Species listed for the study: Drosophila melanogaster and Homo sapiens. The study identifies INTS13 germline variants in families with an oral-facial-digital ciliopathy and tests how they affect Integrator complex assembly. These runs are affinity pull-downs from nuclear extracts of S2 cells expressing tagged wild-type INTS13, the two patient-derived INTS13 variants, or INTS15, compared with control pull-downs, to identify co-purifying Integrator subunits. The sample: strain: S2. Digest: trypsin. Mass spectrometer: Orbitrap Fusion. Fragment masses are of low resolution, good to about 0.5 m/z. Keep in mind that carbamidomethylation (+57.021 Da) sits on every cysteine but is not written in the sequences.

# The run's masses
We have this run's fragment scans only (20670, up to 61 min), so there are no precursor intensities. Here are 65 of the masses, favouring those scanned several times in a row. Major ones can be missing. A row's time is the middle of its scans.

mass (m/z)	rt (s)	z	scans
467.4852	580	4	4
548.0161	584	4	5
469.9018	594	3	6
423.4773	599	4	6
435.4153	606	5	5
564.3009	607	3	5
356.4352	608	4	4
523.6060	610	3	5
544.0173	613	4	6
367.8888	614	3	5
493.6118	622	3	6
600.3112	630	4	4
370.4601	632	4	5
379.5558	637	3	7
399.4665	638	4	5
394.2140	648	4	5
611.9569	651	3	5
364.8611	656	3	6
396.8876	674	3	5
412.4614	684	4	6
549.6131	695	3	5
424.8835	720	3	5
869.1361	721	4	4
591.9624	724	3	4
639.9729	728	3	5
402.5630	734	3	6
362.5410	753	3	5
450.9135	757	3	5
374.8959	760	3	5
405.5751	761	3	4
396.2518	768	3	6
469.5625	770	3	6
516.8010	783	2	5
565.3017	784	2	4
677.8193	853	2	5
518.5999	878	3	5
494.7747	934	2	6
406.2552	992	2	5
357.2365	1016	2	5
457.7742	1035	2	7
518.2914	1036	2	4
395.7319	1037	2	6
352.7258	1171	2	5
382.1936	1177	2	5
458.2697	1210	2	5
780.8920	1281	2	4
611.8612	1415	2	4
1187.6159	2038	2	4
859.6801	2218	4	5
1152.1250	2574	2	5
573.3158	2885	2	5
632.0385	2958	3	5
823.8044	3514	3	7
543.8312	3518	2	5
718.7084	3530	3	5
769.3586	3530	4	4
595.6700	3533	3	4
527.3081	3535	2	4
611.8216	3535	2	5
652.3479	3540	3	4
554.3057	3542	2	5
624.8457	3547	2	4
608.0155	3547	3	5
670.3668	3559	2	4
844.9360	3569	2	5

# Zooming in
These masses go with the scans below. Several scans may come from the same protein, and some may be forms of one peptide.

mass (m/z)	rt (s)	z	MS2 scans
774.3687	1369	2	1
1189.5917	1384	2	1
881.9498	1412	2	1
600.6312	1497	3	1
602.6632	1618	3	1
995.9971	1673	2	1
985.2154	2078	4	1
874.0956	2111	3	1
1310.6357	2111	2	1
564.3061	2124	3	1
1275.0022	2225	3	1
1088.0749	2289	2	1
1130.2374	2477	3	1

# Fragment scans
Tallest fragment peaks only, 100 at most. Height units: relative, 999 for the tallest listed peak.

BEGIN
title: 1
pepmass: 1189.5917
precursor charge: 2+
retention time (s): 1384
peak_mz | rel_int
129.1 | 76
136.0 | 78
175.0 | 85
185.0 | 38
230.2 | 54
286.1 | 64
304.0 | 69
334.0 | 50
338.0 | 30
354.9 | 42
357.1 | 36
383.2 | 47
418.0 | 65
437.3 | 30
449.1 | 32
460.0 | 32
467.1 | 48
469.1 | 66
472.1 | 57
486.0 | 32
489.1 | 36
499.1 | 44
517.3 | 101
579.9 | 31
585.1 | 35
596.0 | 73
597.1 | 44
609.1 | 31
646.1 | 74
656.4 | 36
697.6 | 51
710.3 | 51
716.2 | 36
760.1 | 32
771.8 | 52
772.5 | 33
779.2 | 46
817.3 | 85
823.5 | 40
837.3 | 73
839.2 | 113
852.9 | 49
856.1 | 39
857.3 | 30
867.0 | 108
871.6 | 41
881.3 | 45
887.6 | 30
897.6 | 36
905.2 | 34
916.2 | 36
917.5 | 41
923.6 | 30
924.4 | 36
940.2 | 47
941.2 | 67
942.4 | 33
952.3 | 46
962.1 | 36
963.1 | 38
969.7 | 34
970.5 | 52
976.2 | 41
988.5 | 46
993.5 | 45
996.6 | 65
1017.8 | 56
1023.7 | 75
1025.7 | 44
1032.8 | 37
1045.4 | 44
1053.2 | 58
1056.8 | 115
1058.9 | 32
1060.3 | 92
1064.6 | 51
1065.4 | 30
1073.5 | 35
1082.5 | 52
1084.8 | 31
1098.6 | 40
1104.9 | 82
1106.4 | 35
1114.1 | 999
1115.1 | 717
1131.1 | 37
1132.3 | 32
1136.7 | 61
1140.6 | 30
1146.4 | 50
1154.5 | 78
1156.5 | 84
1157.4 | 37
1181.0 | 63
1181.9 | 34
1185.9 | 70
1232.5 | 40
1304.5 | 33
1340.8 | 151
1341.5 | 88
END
Proposed sequence: SATKEEQMQITSQVTGQIGWR 0.99
Protein: Adaptor protein complex 2, mu subunit, isoform A (AP-2mu, O62530)
Fragment ions:
y15++: 867.0
b5: 517.3
y18++: 1060.3
y1: 175.0
y7: 817.3
b6: 646.1
y3: 418.0
b10: 1146.4
b5-H2O: 499.1
y11: 1232.5
a5: 489.1
y6: 716.2
b8: 905.2

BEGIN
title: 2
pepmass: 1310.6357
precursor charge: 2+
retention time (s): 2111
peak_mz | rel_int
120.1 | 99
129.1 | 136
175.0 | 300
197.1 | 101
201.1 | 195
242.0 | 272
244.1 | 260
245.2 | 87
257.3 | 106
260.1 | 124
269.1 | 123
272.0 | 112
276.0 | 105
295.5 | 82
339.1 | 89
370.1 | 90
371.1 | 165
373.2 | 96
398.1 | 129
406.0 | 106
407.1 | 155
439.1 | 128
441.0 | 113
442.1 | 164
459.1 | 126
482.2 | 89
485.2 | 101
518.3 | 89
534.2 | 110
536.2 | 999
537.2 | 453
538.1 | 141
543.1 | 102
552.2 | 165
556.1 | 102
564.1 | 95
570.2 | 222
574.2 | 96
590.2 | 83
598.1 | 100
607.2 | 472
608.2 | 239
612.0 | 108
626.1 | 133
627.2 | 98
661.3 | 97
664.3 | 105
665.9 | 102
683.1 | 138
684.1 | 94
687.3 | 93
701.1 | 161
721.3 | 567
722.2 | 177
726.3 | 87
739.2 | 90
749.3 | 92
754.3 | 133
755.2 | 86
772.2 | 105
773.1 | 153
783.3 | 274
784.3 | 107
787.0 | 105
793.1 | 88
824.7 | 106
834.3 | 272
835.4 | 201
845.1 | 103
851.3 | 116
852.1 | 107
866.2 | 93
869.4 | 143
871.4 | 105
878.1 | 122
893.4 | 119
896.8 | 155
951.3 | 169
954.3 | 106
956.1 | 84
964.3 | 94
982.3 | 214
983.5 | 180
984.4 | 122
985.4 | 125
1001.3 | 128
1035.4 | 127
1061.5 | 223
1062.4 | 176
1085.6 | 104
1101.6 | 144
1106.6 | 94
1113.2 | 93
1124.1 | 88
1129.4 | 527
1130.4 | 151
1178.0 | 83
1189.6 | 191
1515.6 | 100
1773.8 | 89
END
Proposed sequence: SLLQQMADNPAMMQNLLNAPYTR 0.99
Protein: Ubiquilin-like protein (Ubqn, Q9VWD9)
Fragment ions:
y4: 536.2
y6: 721.3
y5: 607.2
y4 M+1: 537.2
y1: 175.0
y7: 834.3
y5 M+1: 608.2
y9: 1061.5
b5: 570.2
b2: 201.1
y10: 1189.6
y6 M+1: 722.2
y9 M+1: 1062.4
b5-H2O: 552.2
b4: 442.1
b6: 701.1
b8-H2O: 869.4
b7-H2O: 754.3
y3: 439.1
b9: 1001.3
y2: 276.0
b7: 772.2
y12++: 726.3
y5-NH3: 590.2

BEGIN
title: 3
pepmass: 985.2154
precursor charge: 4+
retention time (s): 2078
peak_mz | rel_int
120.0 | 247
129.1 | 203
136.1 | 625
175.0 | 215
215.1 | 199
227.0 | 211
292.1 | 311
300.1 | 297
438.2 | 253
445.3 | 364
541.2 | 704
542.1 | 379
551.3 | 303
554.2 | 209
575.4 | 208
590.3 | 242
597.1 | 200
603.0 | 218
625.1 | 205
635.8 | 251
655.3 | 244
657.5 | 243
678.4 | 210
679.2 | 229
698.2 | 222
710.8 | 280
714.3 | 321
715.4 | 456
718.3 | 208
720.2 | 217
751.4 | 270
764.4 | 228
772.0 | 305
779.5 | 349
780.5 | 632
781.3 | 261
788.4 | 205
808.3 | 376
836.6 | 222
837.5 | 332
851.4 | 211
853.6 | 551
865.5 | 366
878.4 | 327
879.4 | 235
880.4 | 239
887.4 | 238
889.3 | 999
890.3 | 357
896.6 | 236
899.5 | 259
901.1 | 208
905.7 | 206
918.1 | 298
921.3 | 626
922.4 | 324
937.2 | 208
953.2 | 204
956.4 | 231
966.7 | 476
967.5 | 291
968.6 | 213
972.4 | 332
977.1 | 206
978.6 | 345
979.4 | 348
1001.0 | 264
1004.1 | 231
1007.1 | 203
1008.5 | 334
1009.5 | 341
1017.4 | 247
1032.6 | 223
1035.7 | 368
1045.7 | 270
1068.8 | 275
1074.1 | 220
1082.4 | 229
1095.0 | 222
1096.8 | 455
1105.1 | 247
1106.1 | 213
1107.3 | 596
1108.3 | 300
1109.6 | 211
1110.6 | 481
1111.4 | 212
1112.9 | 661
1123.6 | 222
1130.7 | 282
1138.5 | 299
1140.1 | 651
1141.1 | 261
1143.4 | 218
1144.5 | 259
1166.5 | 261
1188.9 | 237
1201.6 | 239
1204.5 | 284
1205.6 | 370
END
Proposed sequence: TAHQIQEIGEYQEMDDDVEYILDALQPHNPPATR as its M+1 isotope 0.99
Protein: Protein wings apart-like (wapl, Q9W517)
Fragment ions:
y8: 889.3
y5: 541.2
y20++: 1140.1
b8: 921.3
immonium Y: 136.1
b10: 1107.3
y13++: 715.4
b7: 808.3
y21++: 1205.6
y8++: 445.3
y8 M+1: 890.3
b8 M+1: 922.4
b3-H2O: 292.1
y14++: 772.0
b5: 551.3
b10 M+1: 1108.3
y16++: 918.1
b4: 438.2
b11++: 635.8
y9: 1017.4
y6: 655.3
y11: 1201.6
b15++: 887.4
b6: 679.2
y19++: 1082.4
b13++: 764.4
y1: 175.0
b10++: 554.2

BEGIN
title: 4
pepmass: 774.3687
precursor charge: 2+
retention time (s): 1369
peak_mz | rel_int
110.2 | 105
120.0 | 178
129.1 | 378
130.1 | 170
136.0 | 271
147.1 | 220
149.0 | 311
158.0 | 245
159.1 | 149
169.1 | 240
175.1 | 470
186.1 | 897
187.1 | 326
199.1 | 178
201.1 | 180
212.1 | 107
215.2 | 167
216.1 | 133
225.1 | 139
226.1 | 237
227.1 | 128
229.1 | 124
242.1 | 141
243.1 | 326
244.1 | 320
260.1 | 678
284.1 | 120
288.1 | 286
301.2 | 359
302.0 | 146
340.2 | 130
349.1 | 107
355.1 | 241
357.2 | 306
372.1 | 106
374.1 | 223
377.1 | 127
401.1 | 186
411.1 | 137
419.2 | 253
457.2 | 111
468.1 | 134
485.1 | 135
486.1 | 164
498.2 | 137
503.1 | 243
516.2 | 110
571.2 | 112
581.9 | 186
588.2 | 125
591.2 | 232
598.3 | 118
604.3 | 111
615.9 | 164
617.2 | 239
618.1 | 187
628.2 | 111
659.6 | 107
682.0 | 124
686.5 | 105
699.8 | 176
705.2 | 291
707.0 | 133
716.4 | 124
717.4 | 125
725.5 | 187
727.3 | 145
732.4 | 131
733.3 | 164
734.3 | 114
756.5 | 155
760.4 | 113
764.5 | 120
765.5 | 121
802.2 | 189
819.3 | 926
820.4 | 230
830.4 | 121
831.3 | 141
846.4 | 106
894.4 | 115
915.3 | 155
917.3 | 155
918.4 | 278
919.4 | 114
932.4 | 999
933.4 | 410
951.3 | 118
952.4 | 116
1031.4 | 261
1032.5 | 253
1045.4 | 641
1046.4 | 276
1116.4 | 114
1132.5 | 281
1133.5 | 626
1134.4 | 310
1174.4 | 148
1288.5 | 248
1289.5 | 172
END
Proposed sequence: MQNELLNNGDMLR 0.99
Protein: Ubiquilin-like protein (Ubqn, Q9VWD9)
Fragment ions:
y8: 932.4
y7: 819.3
b2: 260.1
y9: 1045.4
y1: 175.1
y8 M+1: 933.4
y6: 705.2
y2: 288.1
y9 M+1: 1046.4
y3: 419.2
y11: 1288.5
y1-NH3: 158.0
b4: 503.1
y5: 591.2
y7 M+1: 820.4
b3: 374.1
y11 M+1: 1289.5
b4-NH3: 486.1
y10: 1174.4
b2-H2O: 242.1
b4-H2O: 485.1
a5: 588.2
precursor-H2O++: 765.5
y4-H2O: 516.2

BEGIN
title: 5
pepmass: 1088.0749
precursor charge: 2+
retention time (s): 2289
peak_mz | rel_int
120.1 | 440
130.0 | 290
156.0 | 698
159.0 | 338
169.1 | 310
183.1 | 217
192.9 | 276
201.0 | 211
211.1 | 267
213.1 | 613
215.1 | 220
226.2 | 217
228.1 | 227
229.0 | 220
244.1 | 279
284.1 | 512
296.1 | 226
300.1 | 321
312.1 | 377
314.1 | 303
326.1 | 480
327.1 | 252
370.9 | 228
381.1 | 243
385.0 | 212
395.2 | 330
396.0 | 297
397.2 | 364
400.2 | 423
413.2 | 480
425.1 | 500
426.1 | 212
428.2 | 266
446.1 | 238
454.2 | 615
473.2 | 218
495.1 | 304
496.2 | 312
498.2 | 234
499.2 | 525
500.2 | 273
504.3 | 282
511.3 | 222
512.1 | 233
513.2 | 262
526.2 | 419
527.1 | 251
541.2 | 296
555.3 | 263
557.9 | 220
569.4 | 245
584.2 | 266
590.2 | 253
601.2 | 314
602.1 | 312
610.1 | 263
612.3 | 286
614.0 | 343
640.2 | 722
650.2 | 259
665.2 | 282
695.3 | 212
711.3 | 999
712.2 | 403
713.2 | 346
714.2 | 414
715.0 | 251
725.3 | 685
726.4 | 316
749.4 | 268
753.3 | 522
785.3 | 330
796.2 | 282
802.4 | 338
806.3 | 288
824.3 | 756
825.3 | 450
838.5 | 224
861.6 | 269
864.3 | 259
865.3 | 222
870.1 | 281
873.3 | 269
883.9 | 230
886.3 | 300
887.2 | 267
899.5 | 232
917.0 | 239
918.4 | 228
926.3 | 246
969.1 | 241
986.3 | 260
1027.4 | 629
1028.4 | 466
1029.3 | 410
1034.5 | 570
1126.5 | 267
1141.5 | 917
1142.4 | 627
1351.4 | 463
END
Proposed sequence: LPDVTGGLAPLPSAGDLFNALH 0.99
Protein: Uncharacterized protein, isoform A (Dmel\CG9018, Q9W039)
Fragment ions:
y11: 1141.5
b9: 824.3
b7: 640.2
y1: 156.0
a8: 725.3
y11 M+1: 1142.4
y4: 454.2
b11: 1034.5
b8: 753.3
b4: 425.1
b3: 326.1
y13: 1351.4
b9 M+1: 825.3
immonium F: 120.1
b5: 526.2
y6: 714.2
a4: 397.2
y5: 601.2
y8: 886.3
b9-H2O: 806.3
a7: 612.3
b2-H2O: 192.9
b2: 211.1
y5-NH3: 584.2
a6: 555.3
a5: 498.2
a2: 183.1

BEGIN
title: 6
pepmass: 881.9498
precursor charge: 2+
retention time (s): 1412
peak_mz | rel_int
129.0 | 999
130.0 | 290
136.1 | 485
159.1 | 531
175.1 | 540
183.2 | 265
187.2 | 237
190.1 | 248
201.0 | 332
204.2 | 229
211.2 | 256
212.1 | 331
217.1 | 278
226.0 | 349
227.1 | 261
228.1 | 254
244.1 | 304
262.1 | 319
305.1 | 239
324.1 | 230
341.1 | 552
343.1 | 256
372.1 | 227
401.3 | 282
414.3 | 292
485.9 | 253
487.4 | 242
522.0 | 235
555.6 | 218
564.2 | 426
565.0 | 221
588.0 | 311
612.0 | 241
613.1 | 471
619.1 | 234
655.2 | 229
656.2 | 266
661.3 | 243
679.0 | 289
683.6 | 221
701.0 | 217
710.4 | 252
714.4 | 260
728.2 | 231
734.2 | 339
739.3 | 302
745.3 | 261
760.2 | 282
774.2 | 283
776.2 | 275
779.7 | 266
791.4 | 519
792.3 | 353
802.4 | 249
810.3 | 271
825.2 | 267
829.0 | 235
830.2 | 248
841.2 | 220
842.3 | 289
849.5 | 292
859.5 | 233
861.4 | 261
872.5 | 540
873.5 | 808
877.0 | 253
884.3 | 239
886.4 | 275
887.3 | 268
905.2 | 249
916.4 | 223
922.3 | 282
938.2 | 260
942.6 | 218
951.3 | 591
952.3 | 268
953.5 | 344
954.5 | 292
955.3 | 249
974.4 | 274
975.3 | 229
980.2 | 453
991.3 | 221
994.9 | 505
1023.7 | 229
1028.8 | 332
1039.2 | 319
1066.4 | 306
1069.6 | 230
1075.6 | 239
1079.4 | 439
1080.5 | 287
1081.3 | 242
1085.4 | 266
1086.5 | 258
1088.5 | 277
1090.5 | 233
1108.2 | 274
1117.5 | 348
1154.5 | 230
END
Proposed sequence: NPEISHMLNNPDLLR 0.99
Protein: Ubiquilin-like protein (Ubqn, Q9VWD9)
Fragment ions:
b3: 341.1
y1: 175.1
b7-H2O: 791.4
y5: 613.1
b2: 212.1
b8: 922.3
y3: 401.3
y9: 1085.4
y6-NH3: 710.4
b6-NH3: 661.3
y10++: 612.0
b3-NH3: 324.1

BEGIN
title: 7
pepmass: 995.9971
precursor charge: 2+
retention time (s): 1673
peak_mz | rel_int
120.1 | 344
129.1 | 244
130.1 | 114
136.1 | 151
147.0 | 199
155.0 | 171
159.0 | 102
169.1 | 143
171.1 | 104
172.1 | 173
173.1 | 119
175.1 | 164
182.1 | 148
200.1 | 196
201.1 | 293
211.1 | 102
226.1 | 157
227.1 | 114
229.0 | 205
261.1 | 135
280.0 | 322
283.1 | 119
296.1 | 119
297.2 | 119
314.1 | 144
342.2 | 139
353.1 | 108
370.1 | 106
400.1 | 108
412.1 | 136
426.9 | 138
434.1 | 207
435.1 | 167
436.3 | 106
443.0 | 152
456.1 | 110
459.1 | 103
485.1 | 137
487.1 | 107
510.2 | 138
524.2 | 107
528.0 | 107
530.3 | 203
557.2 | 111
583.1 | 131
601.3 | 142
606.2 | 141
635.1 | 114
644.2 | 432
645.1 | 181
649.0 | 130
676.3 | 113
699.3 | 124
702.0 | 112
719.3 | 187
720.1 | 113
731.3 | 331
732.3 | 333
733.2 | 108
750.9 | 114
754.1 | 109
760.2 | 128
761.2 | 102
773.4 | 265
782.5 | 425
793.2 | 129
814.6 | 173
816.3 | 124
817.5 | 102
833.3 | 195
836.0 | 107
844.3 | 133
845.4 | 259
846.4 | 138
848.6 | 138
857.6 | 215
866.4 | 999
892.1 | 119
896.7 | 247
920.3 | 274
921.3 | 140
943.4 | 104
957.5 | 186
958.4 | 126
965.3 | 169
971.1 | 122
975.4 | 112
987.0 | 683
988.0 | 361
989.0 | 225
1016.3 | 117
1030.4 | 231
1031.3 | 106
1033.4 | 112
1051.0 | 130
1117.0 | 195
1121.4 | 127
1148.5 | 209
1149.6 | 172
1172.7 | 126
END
Proposed sequence: QAPMPTDEYLISPITGEK as its M+1 isotope 0.99
Protein: Splicing factor 3A subunit 1 (Sf3a1, Q9VEP9)
Fragment ions:
y6: 644.2
y7: 731.3
b3-NH3: 280.0
y4: 434.1
y1: 147.0
b2: 200.1
y9: 957.5
y6 M+1: 645.1
a2: 172.1
immonium Y: 136.1
b2-H2O: 182.1
y8: 844.3
y9 M+1: 958.4
b9-NH3: 1016.3
b9: 1033.4
a4: 400.1

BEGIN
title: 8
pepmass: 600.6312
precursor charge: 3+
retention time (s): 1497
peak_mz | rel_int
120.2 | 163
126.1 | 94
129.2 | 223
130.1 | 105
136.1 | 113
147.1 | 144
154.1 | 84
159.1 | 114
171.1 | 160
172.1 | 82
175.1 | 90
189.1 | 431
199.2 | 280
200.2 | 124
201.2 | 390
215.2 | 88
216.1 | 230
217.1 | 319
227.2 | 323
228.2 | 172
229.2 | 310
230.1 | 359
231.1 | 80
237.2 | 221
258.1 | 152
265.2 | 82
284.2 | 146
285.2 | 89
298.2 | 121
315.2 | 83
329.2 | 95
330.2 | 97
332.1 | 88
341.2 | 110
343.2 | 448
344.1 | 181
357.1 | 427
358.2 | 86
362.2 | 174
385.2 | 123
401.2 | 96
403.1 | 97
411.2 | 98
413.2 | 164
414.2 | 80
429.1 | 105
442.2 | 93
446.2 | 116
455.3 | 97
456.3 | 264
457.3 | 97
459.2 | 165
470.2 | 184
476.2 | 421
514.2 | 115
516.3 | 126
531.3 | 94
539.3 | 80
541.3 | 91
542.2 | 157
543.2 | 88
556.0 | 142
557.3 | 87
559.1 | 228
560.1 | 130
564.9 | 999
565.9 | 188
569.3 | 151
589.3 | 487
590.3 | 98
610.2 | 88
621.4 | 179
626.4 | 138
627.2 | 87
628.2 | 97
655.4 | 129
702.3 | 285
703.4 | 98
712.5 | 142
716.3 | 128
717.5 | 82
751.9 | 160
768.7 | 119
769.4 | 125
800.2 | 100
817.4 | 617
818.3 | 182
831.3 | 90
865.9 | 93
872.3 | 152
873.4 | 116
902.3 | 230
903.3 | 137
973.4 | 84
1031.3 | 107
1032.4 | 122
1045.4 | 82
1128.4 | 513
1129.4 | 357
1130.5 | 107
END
Proposed sequence: SEDNLIPEADFIATHK 0.99
Protein: Splicing factor 3A subunit 1 (Sf3a1, Q9VEP9)
Fragment ions:
y10++: 564.9
y10: 1128.4
a2: 189.1
b9-H2O++: 476.2
y10 M+1: 1129.4
b2: 217.1
y4: 456.3
y8: 902.3
b5: 559.1
y11++: 621.4
y5: 569.3
y2: 284.2
y1: 147.1
y8 M+1: 903.3
y6: 716.3
y9++: 516.3
b7: 769.4
y3: 385.2
y9: 1031.3
y4 M+1: 457.3
y7: 831.3

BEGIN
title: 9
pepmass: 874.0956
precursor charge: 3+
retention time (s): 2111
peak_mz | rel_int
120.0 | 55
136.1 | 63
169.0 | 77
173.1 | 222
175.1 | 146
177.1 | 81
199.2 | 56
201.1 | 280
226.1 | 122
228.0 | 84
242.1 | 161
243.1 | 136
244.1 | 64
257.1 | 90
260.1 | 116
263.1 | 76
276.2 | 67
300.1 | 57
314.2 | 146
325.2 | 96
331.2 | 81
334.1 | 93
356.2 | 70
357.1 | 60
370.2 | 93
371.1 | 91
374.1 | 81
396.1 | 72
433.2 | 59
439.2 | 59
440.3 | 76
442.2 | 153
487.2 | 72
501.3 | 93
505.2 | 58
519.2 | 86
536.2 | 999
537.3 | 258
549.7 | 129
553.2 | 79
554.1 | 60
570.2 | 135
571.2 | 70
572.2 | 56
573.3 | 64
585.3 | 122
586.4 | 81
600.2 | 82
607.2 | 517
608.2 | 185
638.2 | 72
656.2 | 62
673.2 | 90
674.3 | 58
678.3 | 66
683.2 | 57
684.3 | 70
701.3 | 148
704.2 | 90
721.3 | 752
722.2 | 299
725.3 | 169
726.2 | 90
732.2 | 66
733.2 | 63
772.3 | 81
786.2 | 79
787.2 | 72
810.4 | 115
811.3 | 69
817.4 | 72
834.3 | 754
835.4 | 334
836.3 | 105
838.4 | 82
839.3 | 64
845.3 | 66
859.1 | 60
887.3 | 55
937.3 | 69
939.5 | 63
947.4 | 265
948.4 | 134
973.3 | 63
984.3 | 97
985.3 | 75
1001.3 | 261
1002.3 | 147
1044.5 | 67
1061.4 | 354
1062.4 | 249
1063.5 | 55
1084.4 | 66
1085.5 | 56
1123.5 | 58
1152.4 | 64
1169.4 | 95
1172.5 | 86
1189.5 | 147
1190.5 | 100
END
The same neutral mass as scan 2, in a different charge state and at about the same time. The peaks in common include scan 2's y2, y3, y4, y5, y6, y7, y9 and y10.
Proposed sequence: SLLQQMADNPAMMQNLLNAPYTR 0.99
Protein: Ubiquilin-like protein (Ubqn, Q9VWD9)
Fragment ions:
y4: 536.2
y7: 834.3
y6: 721.3
y5: 607.2
y9: 1061.4
y7 M+1: 835.4
y6 M+1: 722.2
b2: 201.1
y8: 947.4
b9: 1001.3
y4 M+1: 537.3
y9 M+1: 1062.4
a2: 173.1
y5 M+1: 608.2
b4: 442.2
b6: 701.3
y10: 1189.5
b9 M+1: 1002.3
y1: 175.1
b3: 314.2
b5: 570.2
y8 M+1: 948.4
b11++: 585.3
y14++: 810.4
y10 M+1: 1190.5
b9-NH3: 984.3
b11: 1169.4
y6-NH3: 704.2
b7: 772.3
b5-NH3: 553.2
b9-NH3 M+1: 985.3
y7-NH3: 817.4
b6-NH3: 684.3
y9-NH3: 1044.5
y2: 276.2
immonium Y: 136.1
y3: 439.2
b8: 887.3

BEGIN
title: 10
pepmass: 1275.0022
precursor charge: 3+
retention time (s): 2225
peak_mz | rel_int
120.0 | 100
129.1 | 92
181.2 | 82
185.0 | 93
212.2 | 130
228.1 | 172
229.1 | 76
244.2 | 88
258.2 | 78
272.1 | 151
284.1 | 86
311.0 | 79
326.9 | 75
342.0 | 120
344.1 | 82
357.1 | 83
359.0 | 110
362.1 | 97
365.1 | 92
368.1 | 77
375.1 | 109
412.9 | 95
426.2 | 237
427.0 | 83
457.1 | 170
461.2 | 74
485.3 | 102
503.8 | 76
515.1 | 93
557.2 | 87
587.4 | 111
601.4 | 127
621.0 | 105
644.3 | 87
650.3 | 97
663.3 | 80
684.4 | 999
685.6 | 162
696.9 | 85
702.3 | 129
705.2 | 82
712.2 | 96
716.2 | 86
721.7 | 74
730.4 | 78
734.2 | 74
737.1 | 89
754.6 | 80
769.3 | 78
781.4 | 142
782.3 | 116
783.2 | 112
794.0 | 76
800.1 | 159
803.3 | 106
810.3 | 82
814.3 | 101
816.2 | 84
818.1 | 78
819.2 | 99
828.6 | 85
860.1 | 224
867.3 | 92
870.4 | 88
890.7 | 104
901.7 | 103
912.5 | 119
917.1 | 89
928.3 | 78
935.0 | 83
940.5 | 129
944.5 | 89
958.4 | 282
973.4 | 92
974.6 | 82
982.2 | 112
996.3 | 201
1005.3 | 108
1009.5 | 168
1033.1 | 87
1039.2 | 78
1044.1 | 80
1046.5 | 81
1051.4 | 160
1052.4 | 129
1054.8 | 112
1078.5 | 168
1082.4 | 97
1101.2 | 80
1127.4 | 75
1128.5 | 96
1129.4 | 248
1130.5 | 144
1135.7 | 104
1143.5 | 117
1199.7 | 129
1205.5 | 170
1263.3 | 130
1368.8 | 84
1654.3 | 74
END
Proposed sequence: QVVEQQFVPKEPPPEFEFIADPPSISALDLDIVK as its M+1 isotope 0.40; else VQVEQQFVPKEPPPEFEFIADPPSISALDLDIVK as its M+1 isotope 0.10
The peaks leave doubt about the order of one residue pair.
Protein: Splicing factor 3A subunit 1 (Sf3a1, Q9VEP9), if the peptide is right
Fragment ions, taking the likeliest candidate:
y13++: 684.4
b8: 958.4
b2 or y2-H2O: 228.1
y4-NH3: 457.1
b18++: 1078.5
y6: 702.3
b16++ or b8-H2O: 940.5
y5 or y11++: 587.4
y3: 359.0
b17++: 1005.3
immonium F: 120.0
b6: 712.2
y1-H2O: 129.1
y9: 973.4
b24++: 1368.8
b3: 326.9

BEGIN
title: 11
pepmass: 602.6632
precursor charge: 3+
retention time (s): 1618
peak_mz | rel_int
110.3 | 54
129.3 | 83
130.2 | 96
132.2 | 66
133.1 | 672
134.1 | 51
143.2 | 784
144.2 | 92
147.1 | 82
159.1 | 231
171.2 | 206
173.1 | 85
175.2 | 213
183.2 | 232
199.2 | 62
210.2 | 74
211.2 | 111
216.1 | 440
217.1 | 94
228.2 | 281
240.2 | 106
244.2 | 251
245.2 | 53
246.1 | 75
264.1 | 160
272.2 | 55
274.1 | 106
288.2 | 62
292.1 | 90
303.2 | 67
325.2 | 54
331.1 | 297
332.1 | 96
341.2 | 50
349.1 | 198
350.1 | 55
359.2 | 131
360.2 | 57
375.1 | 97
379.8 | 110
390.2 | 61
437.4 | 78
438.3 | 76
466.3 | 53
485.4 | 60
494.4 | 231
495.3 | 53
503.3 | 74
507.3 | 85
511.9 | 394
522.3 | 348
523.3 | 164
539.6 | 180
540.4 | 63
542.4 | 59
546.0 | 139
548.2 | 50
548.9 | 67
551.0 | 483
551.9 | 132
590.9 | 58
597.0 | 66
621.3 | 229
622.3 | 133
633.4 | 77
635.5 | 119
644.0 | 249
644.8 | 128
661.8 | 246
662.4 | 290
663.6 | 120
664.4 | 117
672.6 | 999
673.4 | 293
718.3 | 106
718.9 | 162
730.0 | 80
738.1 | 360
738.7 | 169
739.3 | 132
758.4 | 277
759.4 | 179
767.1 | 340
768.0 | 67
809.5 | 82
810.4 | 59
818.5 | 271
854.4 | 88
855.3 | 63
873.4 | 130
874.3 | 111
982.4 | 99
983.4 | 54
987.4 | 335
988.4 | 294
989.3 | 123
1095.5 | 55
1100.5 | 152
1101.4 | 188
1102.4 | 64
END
Proposed sequence: no confident match

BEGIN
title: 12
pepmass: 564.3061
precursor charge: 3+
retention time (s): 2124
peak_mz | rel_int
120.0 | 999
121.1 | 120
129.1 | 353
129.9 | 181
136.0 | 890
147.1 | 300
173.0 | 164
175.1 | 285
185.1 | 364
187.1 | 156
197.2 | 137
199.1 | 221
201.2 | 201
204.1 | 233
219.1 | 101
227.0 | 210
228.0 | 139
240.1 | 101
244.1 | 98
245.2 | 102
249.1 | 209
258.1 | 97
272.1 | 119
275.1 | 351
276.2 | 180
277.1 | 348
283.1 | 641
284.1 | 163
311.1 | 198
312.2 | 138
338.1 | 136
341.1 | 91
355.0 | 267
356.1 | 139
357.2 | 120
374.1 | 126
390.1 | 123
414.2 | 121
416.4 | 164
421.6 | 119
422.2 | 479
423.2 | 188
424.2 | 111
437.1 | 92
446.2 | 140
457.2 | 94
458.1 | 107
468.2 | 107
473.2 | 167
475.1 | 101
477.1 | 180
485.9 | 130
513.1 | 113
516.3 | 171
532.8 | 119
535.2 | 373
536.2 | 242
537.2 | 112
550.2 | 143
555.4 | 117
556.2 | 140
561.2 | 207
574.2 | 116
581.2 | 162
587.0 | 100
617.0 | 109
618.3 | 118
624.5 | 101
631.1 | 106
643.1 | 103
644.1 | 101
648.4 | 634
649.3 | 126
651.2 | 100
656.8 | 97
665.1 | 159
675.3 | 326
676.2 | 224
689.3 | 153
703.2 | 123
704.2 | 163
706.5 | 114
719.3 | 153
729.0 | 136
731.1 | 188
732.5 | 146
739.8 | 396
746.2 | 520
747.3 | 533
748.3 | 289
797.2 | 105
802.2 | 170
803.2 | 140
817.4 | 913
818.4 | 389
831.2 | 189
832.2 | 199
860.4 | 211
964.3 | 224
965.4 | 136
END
Proposed sequence: FEAEPEQLVLIFAGK 0.99
Protein: Ubiquilin-like protein (Ubqn, Q9VWD9)
Fragment ions:
immonium F: 120.0
y6: 648.4
y4: 422.2
y5: 535.2
y1-H2O: 129.1
y3: 275.1
b2: 277.1
y1: 147.1
y2: 204.1
a2: 249.1
y4 M+1: 423.2
b4: 477.1
b7++: 416.4
y2-NH3: 187.1
b5-H2O: 556.2
y6 M+1: 649.3
b6: 703.2
b5: 574.2
y3-NH3: 258.1

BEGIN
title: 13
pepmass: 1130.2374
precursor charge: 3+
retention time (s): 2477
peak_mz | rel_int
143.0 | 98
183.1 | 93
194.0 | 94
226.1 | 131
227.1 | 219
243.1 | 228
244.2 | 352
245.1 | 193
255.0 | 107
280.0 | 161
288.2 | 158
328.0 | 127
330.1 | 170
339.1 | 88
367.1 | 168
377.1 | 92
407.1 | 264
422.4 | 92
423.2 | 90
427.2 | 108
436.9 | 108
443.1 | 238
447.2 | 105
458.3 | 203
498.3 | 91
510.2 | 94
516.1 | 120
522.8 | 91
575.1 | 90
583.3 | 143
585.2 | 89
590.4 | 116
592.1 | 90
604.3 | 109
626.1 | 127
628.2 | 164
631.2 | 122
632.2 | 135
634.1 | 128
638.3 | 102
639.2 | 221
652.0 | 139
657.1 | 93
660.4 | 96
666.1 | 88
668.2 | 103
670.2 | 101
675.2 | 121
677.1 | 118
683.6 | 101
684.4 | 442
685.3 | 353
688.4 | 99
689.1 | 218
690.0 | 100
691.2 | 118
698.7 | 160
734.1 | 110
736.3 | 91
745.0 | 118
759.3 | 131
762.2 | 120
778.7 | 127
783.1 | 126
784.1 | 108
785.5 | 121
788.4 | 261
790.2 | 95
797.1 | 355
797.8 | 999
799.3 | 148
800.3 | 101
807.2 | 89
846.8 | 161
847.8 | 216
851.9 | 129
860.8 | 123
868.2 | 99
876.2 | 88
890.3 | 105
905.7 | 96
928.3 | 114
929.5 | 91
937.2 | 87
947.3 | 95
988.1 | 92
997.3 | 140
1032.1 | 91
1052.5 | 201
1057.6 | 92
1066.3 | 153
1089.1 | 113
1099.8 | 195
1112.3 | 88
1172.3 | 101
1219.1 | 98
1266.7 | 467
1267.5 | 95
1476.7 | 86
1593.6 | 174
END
Proposed sequence: LESMMMTIDGAGTGAASAVPETPLQEDILAVLR as its M+1 isotope 0.99
Protein: Protein wings apart-like (wapl, Q9W517)
Fragment ions:
y14++: 797.8
y11: 1266.7
y6: 684.4
b2: 243.1
y4: 458.3
b9 or b22-H2O++: 1052.5
b3: 330.1
y2: 288.2
y19++: 997.3
y11++: 634.1

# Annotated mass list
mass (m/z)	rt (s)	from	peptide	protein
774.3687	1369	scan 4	MQNELLNNGDMLR	Ubqn
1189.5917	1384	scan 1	SATKEEQMQITSQVTGQIGWR	AP-2mu
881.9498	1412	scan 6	NPEISHMLNNPDLLR	Ubqn
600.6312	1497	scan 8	SEDNLIPEADFIATHK	Sf3a1
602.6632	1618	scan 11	unknown	-
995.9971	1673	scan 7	QAPMPTDEYLISPITGEK as its M+1 isotope	Sf3a1
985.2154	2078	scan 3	TAHQIQEIGEYQEMDDDVEYILDALQPHNPPATR as its M+1 isotope	wapl
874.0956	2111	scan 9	SLLQQMADNPAMMQNLLNAPYTR	Ubqn
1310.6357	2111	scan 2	SLLQQMADNPAMMQNLLNAPYTR	Ubqn
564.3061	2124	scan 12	FEAEPEQLVLIFAGK	Ubqn
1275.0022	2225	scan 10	QVVEQQFVPKEPPPEFEFIADPPSISALDLDIVK as its M+1 isotope (only a guess)	Sf3a1, if the peptide is right
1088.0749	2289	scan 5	LPDVTGGLAPLPSAGDLFNALH	Uncharacterized protein, isoform A (Q9W039)
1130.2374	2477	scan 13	LESMMMTIDGAGTGAASAVPETPLQEDILAVLR as its M+1 isotope	wapl

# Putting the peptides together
- Scans 2, 4, 6, 9 and 12: 4 peptides of Ubiquilin-like protein (Ubqn, Q9VWD9). These scans cover residues 41-55, 128-140, 175-189 and 314-336 of its 547 residues.
- Scans 3 and 13: 2 peptides of Protein wings apart-like (wapl, Q9W517). These scans cover residues 647-679 and 1155-1188 of its 1741 residues.
- Scans 7 and 8: 2 peptides of Splicing factor 3A subunit 1 (Sf3a1, Q9VEP9). These scans cover residues 410-427 and 679-694 of its 784 residues. Scan 10 may belong here too.